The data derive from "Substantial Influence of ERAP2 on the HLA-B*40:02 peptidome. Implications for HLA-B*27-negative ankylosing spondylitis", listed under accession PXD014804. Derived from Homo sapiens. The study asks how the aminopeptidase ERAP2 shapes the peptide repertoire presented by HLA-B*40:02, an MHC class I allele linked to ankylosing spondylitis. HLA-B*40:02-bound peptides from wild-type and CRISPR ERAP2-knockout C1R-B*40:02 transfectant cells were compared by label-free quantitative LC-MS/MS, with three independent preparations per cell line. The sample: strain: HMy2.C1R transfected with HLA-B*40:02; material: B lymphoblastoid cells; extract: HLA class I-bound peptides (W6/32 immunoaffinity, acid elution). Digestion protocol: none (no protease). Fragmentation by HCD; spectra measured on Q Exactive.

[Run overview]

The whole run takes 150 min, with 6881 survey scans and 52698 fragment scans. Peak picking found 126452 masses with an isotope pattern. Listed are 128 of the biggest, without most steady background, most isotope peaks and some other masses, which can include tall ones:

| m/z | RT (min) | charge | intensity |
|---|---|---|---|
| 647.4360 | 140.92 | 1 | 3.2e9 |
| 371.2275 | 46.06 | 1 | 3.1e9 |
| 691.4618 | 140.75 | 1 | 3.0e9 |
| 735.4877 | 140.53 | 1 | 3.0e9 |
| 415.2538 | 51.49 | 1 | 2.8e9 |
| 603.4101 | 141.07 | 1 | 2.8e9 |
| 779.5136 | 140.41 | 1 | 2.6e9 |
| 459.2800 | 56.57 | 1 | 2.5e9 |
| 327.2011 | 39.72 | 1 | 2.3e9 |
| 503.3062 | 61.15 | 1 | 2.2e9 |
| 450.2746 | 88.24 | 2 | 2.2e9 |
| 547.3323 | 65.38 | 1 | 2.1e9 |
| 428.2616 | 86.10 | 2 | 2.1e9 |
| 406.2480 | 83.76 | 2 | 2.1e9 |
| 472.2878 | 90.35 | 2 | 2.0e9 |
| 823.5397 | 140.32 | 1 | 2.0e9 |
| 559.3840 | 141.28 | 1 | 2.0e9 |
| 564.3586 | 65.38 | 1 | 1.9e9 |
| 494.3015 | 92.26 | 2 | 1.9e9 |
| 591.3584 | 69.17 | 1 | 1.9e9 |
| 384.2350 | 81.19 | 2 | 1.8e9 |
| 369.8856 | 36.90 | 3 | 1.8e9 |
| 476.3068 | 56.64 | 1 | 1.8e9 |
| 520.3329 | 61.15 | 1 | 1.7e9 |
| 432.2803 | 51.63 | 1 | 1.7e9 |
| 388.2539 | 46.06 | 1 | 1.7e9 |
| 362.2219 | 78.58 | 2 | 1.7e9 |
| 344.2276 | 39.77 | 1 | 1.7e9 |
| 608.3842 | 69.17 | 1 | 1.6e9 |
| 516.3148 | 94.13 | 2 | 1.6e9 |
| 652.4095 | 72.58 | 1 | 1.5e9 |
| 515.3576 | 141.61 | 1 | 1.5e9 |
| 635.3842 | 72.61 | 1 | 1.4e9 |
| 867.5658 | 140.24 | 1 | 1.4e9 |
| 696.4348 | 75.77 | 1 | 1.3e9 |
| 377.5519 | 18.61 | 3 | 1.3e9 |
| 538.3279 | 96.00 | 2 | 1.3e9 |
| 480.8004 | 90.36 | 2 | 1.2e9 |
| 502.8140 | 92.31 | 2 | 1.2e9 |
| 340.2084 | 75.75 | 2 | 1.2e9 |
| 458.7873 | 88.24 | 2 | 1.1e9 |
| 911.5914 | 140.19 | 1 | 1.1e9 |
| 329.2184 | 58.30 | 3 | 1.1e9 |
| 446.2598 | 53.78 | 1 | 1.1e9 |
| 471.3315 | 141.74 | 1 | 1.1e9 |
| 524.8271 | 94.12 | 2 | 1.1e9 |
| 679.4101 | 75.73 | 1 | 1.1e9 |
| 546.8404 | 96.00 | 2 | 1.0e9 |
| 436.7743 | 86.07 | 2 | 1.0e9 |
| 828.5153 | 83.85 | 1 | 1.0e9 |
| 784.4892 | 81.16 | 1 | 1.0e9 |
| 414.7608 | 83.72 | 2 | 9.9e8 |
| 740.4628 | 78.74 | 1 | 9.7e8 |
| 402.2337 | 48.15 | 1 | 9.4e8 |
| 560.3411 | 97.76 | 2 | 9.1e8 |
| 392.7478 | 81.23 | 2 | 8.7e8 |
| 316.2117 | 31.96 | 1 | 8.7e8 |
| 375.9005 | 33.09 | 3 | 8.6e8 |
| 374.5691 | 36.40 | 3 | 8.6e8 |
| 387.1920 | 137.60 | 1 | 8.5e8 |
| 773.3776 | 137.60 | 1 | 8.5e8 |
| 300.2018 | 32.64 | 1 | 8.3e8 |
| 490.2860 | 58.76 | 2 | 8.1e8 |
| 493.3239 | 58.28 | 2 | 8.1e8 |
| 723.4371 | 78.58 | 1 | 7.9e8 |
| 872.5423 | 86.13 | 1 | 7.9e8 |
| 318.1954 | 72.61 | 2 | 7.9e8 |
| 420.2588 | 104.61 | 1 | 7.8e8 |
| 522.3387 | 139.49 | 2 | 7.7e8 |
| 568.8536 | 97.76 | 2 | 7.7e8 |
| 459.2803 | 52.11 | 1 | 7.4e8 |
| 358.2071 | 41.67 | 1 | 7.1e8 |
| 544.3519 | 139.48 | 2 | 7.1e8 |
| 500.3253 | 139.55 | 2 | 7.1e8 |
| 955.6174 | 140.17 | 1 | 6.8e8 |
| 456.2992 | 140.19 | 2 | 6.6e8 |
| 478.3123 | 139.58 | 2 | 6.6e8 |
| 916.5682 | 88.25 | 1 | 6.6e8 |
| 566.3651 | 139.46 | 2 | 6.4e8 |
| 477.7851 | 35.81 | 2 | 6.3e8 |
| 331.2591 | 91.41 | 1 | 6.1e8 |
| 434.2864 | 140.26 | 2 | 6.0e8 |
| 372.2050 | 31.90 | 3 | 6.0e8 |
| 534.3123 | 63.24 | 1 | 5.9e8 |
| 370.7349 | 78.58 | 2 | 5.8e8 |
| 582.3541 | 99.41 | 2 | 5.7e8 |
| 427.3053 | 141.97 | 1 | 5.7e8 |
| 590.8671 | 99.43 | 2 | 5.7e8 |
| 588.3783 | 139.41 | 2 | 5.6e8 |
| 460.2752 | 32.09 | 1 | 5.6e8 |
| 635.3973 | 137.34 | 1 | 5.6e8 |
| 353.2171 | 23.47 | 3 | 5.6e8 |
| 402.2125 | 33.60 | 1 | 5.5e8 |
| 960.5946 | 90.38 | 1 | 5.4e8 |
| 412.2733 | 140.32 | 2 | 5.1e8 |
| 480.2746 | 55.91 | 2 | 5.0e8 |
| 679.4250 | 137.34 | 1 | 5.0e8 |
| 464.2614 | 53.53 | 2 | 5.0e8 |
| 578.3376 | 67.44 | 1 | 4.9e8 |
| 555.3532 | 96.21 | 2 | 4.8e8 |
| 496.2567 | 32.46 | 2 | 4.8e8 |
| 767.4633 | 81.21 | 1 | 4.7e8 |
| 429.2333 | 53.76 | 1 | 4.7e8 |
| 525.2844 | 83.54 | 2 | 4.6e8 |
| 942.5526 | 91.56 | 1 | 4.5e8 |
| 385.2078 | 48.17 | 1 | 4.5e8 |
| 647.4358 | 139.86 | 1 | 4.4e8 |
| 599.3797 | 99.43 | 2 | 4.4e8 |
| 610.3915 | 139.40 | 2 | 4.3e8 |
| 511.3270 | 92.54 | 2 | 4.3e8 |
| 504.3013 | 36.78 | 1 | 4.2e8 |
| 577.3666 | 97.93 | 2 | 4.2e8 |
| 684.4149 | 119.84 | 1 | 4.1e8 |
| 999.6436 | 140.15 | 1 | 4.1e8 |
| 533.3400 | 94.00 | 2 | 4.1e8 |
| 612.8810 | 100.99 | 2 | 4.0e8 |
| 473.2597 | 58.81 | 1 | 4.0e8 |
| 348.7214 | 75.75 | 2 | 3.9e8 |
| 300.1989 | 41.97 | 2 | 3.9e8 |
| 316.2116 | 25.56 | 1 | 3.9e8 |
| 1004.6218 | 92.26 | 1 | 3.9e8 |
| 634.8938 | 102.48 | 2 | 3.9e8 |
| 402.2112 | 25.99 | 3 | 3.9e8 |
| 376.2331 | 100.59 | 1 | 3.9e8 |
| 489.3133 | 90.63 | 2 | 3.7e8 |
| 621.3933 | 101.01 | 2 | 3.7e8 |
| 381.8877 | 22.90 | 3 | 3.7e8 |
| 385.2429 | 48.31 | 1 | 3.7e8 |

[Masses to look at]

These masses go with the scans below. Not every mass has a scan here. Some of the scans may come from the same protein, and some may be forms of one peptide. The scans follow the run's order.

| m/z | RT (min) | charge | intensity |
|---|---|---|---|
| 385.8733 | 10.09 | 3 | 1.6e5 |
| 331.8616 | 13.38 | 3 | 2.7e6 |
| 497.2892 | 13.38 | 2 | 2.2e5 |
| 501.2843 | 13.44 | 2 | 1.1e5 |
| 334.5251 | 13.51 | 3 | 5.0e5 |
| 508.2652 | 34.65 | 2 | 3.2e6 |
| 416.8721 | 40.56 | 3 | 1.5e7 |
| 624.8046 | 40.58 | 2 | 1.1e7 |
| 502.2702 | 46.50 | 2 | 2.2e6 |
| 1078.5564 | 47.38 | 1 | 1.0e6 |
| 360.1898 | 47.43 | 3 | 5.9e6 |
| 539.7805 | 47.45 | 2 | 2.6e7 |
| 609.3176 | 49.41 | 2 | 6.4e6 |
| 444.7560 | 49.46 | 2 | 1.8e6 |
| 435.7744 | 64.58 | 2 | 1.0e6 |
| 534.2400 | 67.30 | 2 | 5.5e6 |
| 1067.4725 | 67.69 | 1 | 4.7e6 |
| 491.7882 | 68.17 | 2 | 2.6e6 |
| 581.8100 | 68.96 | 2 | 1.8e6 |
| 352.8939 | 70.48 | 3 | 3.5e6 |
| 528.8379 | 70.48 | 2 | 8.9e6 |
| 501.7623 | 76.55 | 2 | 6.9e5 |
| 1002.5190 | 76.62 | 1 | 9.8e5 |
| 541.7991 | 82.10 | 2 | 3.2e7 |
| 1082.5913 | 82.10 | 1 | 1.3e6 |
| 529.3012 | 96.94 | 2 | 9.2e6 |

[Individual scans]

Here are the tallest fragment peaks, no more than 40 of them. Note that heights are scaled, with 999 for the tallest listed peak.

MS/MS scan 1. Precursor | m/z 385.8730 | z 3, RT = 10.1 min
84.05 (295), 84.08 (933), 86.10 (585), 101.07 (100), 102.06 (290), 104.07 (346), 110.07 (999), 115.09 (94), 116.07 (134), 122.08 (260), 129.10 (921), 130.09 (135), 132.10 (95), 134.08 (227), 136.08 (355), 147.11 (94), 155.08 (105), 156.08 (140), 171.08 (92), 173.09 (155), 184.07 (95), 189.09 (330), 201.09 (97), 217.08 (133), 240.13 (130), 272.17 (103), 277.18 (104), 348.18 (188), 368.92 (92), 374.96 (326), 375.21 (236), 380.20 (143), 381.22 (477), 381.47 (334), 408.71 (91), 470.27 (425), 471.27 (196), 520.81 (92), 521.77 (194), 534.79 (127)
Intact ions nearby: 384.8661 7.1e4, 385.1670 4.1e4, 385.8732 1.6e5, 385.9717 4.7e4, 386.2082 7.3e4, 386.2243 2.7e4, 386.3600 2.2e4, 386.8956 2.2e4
Ions assigned: 132.10 -> y1; 277.18 -> y4++; 470.27 -> y7++; 534.79 -> y8++; 217.08 -> b2; 173.09 -> b3++; 189.09 -> a2; 380.20 -> precursor-NH3+++; 84.05 -> immonium E-H2O; 84.08 -> immonium K-NH3; 86.10 -> immonium L/I; 102.06 -> immonium E; 110.07 -> immonium H
Interpretation: SEKEEHRKL (confidence 0.80); or anything else (confidence 0.20)

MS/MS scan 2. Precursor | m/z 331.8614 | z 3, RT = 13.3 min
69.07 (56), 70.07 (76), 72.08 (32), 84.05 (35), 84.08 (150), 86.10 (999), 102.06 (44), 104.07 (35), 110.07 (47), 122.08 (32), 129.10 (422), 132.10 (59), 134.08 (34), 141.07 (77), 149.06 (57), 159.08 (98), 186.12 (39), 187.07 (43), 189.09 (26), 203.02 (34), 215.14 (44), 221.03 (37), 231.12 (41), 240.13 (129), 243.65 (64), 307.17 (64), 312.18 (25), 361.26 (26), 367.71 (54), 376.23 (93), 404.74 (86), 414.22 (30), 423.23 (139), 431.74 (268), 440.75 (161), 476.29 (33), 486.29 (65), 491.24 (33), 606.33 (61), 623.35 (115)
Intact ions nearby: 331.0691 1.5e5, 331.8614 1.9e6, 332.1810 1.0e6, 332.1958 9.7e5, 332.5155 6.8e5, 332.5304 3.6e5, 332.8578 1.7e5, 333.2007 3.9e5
Ions assigned: 486.29 -> y4; 243.65 -> y4++; 623.35 -> y5; 312.18 -> y5++; 376.23 -> y6++; 440.75 -> y7++; 129.10 -> y1-H2O; 606.33 -> y5-NH3; 367.71 -> y6-NH3++; 431.74 -> y7-H2O++; 215.14 -> a2; 70.07 -> immonium P; 84.05 -> immonium E-H2O; 84.08 -> immonium K-NH3; 86.10 -> immonium L/I; 102.06 -> immonium E; 110.07 -> immonium H
Interpretation: IEKHPELK (confidence 0.90)

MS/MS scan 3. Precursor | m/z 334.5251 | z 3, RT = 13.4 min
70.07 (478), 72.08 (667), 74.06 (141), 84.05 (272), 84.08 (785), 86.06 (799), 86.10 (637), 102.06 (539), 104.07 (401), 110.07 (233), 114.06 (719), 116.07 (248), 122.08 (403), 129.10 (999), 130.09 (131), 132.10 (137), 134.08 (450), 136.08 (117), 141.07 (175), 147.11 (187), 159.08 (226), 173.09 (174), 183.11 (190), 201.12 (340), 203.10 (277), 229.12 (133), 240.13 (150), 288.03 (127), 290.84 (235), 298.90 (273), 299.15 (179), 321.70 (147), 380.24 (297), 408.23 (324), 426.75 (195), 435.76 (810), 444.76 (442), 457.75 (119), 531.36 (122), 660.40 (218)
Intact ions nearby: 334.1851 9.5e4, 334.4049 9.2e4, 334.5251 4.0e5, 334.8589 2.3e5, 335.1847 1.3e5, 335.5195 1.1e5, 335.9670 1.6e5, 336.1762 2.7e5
Ions assigned: 147.11 -> y1; 74.06 -> y1++; 531.36 -> y4; 660.40 -> y5; 380.24 -> y6++; 444.76 -> y7++; 114.06 -> b1; 129.10 -> y1-H2O; 130.09 -> y1-NH3; 321.70 -> y5-H2O++; 435.76 -> y7-H2O++; 86.06 -> a1; 72.08 -> immonium V; 84.05 -> immonium E-H2O; 84.08 -> immonium K-NH3; 102.06 -> immonium E
Interpretation: (+42.01)-AEVEQKKK (confidence 0.99)

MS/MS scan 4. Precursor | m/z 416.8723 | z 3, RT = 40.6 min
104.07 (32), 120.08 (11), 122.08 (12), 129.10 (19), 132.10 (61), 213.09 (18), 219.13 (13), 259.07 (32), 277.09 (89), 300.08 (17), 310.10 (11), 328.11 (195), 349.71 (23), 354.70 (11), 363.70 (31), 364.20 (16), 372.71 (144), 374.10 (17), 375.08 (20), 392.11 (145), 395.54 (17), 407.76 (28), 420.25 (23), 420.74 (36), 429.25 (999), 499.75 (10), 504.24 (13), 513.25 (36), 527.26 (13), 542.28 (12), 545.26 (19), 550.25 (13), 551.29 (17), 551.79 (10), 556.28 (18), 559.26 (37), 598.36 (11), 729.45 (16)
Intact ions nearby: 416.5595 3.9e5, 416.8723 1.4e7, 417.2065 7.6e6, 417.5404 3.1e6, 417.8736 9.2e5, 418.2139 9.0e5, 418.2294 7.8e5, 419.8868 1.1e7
Ions assigned: 132.10 -> y1; 219.13 -> y2; 429.25 -> y8++; 551.29 -> y10++; 277.09 -> b2; 392.11 -> b3; 559.26 -> b10++; 420.25 -> y8-H2O++; 420.74 -> y8-NH3++; 542.28 -> y10-H2O++; 213.09 -> b2-CH4SO; 259.07 -> b2-H2O; 328.11 -> b3-CH4SO; 374.10 -> b3-H2O; 550.25 -> b10-H2O++; 395.54 -> precursor-CH4SO+++
Interpretation: M(+15.99)EDPRRAASSL (confidence 0.99)

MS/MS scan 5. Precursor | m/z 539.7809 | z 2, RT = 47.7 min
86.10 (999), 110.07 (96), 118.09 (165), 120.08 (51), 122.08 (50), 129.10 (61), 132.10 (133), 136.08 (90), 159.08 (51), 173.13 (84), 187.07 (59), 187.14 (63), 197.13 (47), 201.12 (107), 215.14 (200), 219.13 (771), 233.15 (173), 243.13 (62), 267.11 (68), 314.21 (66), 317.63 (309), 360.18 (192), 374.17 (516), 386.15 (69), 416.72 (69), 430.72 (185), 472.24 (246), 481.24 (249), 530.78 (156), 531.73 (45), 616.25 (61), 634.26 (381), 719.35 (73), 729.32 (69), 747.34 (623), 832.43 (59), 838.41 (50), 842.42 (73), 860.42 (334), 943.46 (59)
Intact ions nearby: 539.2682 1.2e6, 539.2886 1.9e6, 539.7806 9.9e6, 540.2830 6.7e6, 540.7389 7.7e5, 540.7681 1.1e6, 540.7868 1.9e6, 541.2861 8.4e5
Ions assigned: 118.09 -> y1; 219.13 -> y2; 267.11 -> b2; 634.26 -> b5; 317.63 -> b5++; 747.34 -> b6; 374.17 -> b6++; 860.42 -> b7; 430.72 -> b7++; 481.24 -> b8++; 201.12 -> y2-H2O; 314.21 -> y3-H2O; 386.15 -> b3-H2O; 616.25 -> b5-H2O; 842.42 -> b7-H2O; 943.46 -> b8-H2O; 472.24 -> b8-H2O++; 719.35 -> a6; 832.43 -> a7; 530.78 -> precursor-H2O++; 187.14 -> int LT-CO; 197.13 -> int LT-H2O; 215.14 -> int LT; 243.13 -> int EI; 86.10 -> immonium L/I; 110.07 -> immonium H
Interpretation: HEHTEILTV (confidence 0.99)

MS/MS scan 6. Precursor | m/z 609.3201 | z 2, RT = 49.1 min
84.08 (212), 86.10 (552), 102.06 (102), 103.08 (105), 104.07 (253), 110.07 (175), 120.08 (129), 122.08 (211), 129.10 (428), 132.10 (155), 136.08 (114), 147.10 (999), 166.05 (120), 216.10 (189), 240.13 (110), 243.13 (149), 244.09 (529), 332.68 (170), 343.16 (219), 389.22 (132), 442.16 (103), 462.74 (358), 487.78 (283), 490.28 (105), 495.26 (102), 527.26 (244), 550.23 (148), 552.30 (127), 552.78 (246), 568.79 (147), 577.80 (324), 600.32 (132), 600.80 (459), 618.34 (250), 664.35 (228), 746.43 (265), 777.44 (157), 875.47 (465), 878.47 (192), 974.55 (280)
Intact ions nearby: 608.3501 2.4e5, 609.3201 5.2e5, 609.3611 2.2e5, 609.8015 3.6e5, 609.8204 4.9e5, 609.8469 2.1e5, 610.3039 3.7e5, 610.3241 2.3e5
Ions assigned: -
Interpretation: no confident match

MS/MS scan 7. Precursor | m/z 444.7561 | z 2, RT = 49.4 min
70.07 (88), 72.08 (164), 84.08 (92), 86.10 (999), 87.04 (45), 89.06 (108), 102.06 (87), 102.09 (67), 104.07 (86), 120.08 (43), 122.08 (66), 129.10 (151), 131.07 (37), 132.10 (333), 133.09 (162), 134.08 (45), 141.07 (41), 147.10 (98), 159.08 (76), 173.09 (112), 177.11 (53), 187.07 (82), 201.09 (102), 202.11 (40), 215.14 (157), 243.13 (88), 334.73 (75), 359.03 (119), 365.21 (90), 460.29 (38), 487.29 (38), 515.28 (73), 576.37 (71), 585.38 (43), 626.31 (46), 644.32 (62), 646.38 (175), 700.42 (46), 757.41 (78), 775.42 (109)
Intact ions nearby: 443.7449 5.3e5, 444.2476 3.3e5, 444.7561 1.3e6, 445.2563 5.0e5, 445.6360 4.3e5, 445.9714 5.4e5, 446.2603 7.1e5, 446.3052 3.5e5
Ions assigned: 132.10 -> y1; 646.38 -> y6; 775.42 -> y7; 243.13 -> b2; 644.32 -> b6; 757.41 -> b7; 626.31 -> b6-H2O; 215.14 -> a2; 159.08 -> int EG-CO; 187.07 -> int EG; 84.08 -> immonium K-NH3; 86.10 -> immonium L/I; 102.06 -> immonium E
Interpretation: LEKEGSLL (confidence 0.99)

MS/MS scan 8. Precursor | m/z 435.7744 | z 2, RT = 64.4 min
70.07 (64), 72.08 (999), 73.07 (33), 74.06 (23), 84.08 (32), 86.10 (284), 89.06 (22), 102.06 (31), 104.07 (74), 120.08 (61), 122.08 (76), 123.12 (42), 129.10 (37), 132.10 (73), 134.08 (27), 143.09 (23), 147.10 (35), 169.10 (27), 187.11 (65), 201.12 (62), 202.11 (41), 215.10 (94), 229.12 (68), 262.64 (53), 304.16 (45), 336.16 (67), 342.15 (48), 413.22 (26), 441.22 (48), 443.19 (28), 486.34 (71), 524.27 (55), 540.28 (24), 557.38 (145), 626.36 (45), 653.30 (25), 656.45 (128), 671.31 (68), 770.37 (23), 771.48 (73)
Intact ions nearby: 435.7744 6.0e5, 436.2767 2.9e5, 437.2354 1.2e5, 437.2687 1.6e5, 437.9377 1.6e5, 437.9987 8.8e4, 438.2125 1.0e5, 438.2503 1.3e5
Ions assigned: 132.10 -> y1; 486.34 -> y4; 557.38 -> y5; 656.45 -> y6; 771.48 -> y7; 215.10 -> b2; 187.11 -> a2; 72.08 -> immonium V; 86.10 -> immonium L/I
Interpretation: VDVAVRVL (confidence 0.99)

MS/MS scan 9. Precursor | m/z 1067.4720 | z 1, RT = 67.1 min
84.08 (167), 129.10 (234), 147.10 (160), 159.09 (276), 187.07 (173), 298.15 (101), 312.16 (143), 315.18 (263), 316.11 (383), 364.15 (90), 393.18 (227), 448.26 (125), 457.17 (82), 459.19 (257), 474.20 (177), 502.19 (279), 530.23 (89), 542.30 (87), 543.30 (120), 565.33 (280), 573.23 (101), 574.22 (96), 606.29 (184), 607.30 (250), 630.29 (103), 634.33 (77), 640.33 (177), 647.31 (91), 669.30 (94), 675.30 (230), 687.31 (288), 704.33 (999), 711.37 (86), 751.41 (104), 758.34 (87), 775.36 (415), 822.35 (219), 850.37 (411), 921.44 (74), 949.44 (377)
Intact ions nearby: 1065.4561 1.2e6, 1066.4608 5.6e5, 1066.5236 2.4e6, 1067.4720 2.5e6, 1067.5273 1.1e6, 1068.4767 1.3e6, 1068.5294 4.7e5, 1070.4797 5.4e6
Ions assigned: 393.18 -> y3; 704.33 -> y6; 775.36 -> y7; 364.15 -> b3; 675.30 -> b6; 640.33 -> y6-CH4SO; 687.31 -> y6-NH3; 711.37 -> y7-CH4SO; 758.34 -> y7-NH3; 647.31 -> a6; 312.16 -> int PDV; 459.19 -> int PDVM(+15.99); 573.23 -> int PDVM(+15.99)N
Interpretation: YEAPDVM(+15.99)NL (confidence 0.90)
Apparently also in the isolation window: GEEWKGYVV, 1+, precursor 1066.52. Ions: 187.07 -> b2; 316.11 -> b3; 502.19 -> b4; 565.33 -> y5; 630.29 -> b5; 751.41 -> y6; 850.37 -> b7; 949.44 -> b8

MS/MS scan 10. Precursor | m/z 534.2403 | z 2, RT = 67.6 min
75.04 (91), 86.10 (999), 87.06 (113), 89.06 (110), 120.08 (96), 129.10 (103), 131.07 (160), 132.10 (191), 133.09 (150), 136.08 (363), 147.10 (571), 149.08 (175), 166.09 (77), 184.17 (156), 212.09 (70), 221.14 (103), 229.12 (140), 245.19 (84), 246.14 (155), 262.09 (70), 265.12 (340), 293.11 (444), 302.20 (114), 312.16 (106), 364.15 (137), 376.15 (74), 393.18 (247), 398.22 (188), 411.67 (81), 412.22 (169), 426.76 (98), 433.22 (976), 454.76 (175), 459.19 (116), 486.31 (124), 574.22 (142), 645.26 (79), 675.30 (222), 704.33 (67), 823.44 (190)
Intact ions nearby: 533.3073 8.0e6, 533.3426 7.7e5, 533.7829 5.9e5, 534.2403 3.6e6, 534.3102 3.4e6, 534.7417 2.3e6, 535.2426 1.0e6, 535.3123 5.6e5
The same neutral mass as scan 9, at another charge. Recurring here: scan 9's b3, b6 and y6.
Ions assigned: 132.10 -> y1; 246.14 -> y2; 704.33 -> y6; 293.11 -> b2; 364.15 -> b3; 675.30 -> b6; 229.12 -> y2-NH3; 376.15 -> y3-NH3; 265.12 -> a2; 262.09 -> int M(+15.99)N; 312.16 -> int PDV; 459.19 -> int PDVM(+15.99); 86.10 -> immonium L/I; 87.06 -> immonium N; 136.08 -> immonium Y
Interpretation: YEAPDVM(+15.99)NL (confidence 0.99)

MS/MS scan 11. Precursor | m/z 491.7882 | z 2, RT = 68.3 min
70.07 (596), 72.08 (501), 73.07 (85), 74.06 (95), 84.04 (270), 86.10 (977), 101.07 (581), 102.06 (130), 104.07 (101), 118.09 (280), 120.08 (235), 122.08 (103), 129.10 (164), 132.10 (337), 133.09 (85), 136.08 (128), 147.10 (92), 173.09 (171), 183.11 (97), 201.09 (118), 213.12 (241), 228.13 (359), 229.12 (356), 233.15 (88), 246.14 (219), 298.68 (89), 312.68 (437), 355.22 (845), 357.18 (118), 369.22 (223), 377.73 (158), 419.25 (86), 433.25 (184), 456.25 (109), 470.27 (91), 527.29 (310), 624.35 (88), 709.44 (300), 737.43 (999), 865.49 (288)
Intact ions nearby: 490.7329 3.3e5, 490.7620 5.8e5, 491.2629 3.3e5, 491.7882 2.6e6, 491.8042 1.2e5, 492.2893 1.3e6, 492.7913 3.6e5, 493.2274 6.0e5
Ions assigned: 118.09 -> y1; 246.14 -> y2; 201.09 -> b2; 357.18 -> b3; 470.27 -> b4; 527.29 -> b5; 624.35 -> b6; 312.68 -> b6++; 737.43 -> b7; 369.22 -> b7++; 865.49 -> b8; 433.25 -> b8++; 228.13 -> y2-H2O; 229.12 -> y2-NH3; 173.09 -> a2; 709.44 -> a7; 456.25 -> int ERLG; 70.07 -> immonium P; 72.08 -> immonium V; 84.04 -> immonium E-H2O; 86.10 -> immonium L/I; 101.07 -> immonium Q; 102.06 -> immonium E
Interpretation: AERLGPLQV (confidence 0.99)

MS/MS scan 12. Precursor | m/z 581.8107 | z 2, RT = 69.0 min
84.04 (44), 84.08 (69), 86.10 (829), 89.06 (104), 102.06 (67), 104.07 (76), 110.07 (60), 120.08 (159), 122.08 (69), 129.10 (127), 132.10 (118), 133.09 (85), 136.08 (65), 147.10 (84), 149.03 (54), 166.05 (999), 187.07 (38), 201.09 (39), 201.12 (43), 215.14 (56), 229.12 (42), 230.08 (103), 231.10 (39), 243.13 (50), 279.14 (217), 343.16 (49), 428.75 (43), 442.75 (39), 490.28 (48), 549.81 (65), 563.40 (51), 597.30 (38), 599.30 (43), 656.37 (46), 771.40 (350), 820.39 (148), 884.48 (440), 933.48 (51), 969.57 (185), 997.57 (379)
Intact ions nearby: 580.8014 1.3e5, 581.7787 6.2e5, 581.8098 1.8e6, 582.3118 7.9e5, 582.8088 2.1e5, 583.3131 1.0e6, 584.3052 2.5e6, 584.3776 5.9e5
Ions assigned: 166.05 -> y1; 279.14 -> y2; 231.10 -> b2; 656.37 -> b6; 771.40 -> b7; 884.48 -> b8; 442.75 -> b8++; 997.57 -> b9; 215.14 -> y2-CH4SO; 490.28 -> b9-H2O++; 969.57 -> a9; 549.81 -> precursor-CH4SO++; 201.12 -> int DL-CO; 229.12 -> int DL; 84.04 -> immonium E-H2O; 86.10 -> immonium L/I; 102.06 -> immonium E
Interpretation: TERIGVDLIM(+15.99) (confidence 0.99)

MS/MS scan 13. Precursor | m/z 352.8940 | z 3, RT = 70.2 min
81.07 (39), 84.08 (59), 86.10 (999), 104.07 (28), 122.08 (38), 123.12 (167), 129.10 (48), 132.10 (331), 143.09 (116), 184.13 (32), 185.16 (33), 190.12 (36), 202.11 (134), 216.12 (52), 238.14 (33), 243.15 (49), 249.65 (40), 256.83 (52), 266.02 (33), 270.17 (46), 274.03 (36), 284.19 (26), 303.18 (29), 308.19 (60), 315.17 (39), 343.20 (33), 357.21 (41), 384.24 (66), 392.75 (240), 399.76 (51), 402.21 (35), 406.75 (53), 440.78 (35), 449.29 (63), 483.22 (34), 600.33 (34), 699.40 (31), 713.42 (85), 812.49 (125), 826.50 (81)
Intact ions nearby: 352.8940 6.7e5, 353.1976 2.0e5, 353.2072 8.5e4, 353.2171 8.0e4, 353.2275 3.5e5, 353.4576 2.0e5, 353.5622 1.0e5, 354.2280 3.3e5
Ions assigned: 132.10 -> y1; 600.33 -> b5; 713.42 -> b6; 357.21 -> b6++; 812.49 -> b7; 406.75 -> b7++; 343.20 -> int KVD; 84.08 -> immonium K-NH3; 86.10 -> immonium L/I
Interpretation: KEKVDLVLL (confidence 0.98)

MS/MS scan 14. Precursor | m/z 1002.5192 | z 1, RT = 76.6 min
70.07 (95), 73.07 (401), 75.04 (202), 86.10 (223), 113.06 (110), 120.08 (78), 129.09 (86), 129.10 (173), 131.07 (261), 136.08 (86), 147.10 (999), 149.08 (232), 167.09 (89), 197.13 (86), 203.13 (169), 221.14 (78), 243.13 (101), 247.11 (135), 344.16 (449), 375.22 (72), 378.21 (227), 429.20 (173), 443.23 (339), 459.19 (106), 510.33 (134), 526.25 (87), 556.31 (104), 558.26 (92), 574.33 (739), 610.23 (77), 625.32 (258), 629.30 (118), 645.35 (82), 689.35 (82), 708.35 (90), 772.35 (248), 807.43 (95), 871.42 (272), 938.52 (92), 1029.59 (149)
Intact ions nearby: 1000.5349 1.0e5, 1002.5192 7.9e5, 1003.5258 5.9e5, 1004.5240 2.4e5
Ions assigned: 378.21 -> y3; 574.33 -> y5; 689.35 -> y6; 243.13 -> b2; 429.20 -> b4; 526.25 -> b5; 625.32 -> b6; 772.35 -> b7; 871.42 -> b8; 510.33 -> y5-CH4SO; 708.35 -> b7-CH4SO; 807.43 -> b8-CH4SO; 938.52 -> precursor-CH4SO; 344.16 -> int PVM(+15.99); 443.23 -> int PVM(+15.99)V; 459.19 -> int DPVM(+15.99); 70.07 -> immonium P; 86.10 -> immonium L/I
Interpretation: IEADPVM(+15.99)VL (confidence 0.99)

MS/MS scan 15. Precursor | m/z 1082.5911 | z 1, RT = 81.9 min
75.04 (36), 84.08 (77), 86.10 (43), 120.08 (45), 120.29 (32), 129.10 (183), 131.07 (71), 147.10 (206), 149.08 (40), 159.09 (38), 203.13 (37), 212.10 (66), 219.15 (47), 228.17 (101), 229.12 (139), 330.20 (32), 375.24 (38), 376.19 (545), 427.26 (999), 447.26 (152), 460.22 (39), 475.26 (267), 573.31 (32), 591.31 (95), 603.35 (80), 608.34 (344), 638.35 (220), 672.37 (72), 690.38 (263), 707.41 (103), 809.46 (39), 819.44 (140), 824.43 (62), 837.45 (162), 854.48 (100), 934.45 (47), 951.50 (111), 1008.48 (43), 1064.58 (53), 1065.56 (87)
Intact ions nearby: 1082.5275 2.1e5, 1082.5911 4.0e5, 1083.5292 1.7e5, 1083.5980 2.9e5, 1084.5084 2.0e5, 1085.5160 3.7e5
Ions assigned: 608.34 -> y5; 707.41 -> y6; 854.48 -> y7; 229.12 -> b2; 376.19 -> b3; 475.26 -> b4; 603.35 -> b5; 690.38 -> b6; 837.45 -> b7; 951.50 -> b8; 591.31 -> y5-NH3; 672.37 -> b6-H2O; 819.44 -> b7-H2O; 447.26 -> a4; 809.46 -> a7; 1064.58 -> precursor-H2O; 1065.56 -> precursor-NH3; 228.17 -> int VK; 375.24 -> int FVK; 84.08 -> immonium K-NH3; 86.10 -> immonium L/I; 120.08 -> immonium F
Interpretation: VEFVKSFNL (confidence 0.99)
Apparently also in the isolation window: EEWPNPPTL, 1+, precursor 1082.52. Ions: 330.20 -> y3; 427.26 -> y4; 638.35 -> y6; 824.43 -> y7

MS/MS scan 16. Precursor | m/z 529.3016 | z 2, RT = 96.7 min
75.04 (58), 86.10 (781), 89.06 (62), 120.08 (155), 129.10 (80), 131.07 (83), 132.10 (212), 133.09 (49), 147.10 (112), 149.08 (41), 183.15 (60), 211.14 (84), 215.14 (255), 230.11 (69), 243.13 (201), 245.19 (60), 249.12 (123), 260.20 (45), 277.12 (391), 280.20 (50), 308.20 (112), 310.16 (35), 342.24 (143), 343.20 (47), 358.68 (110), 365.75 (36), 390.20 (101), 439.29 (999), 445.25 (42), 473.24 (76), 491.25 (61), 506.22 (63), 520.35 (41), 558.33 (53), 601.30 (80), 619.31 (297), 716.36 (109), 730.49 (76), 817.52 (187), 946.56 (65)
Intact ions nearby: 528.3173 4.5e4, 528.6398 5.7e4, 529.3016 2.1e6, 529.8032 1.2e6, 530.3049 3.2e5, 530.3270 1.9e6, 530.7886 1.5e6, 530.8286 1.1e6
Ions assigned: 132.10 -> y1; 245.19 -> y2; 342.24 -> y3; 439.29 -> y4; 277.12 -> b2; 390.20 -> b3; 491.25 -> b4; 619.31 -> b5; 716.36 -> b6; 473.24 -> b4-H2O; 601.30 -> b5-H2O; 249.12 -> a2; 183.15 -> int PL-CO; 211.14 -> int PL; 215.14 -> int IT; 230.11 -> int TQ; 243.13 -> int EI; 308.20 -> int PPL; 343.20 -> int ITQ; 86.10 -> immonium L/I; 120.08 -> immonium F
Interpretation: FEITQPPLL (confidence 0.99)

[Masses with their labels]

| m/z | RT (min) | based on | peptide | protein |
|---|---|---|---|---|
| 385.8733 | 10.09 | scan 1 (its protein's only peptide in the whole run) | SEKEEHRKL (uncertain) | TAF1A, if the peptide is right (rests on one peptide) |
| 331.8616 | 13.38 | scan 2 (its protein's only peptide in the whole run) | IEKHPELK | KDM5D (rests on one peptide) |
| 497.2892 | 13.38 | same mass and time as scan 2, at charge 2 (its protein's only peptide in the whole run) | IEKHPELK | KDM5D (rests on one peptide) |
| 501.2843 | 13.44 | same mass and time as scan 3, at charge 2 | (+42.01)-AEVEQKKK | RPS15 |
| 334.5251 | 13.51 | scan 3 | (+42.01)-AEVEQKKK | RPS15 |
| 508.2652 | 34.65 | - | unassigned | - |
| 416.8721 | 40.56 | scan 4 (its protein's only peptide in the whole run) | M(+15.99)EDPRRAASSL | POU2AF1 (rests on one peptide) |
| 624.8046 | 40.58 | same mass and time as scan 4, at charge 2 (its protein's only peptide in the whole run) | M(+15.99)EDPRRAASSL | POU2AF1 (rests on one peptide) |
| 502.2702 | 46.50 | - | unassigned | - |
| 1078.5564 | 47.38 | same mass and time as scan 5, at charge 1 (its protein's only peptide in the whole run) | HEHTEILTV | MCTS2 (rests on one peptide) |
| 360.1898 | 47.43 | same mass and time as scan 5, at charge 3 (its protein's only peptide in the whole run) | HEHTEILTV | MCTS2 (rests on one peptide) |
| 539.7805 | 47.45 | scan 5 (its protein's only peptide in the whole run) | HEHTEILTV | MCTS2 (rests on one peptide) |
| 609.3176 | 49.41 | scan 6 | unassigned | - |
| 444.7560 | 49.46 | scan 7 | LEKEGSLL | DFFA |
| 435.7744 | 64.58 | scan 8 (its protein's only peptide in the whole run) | VDVAVRVL | MUL1 (rests on one peptide) |
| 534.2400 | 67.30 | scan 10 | YEAPDVM(+15.99)NL | SEH1L |
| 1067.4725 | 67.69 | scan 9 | YEAPDVM(+15.99)NL | SEH1L |
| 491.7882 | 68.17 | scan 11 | AERLGPLQV | ETFB |
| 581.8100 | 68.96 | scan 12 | TERIGVDLIM(+15.99) | EIF3F |
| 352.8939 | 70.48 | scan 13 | KEKVDLVLL | ETFB |
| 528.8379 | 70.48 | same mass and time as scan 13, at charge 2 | KEKVDLVLL | ETFB |
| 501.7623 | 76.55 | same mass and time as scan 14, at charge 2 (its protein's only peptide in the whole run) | IEADPVM(+15.99)VL | SCAI (rests on one peptide) |
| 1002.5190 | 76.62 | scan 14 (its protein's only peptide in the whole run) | IEADPVM(+15.99)VL | SCAI (rests on one peptide) |
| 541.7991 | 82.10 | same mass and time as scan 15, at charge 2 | VEFVKSFNL | HDAC1 |
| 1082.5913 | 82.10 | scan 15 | VEFVKSFNL | HDAC1 |
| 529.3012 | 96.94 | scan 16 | FEITQPPLL | MAD2L2 |

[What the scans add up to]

- Scans 11 and 13: 2 peptides of Electron transfer flavoprotein subunit beta (ETFB, P38117). These scans cover residues 96-104 and 114-122 of its 255 residues.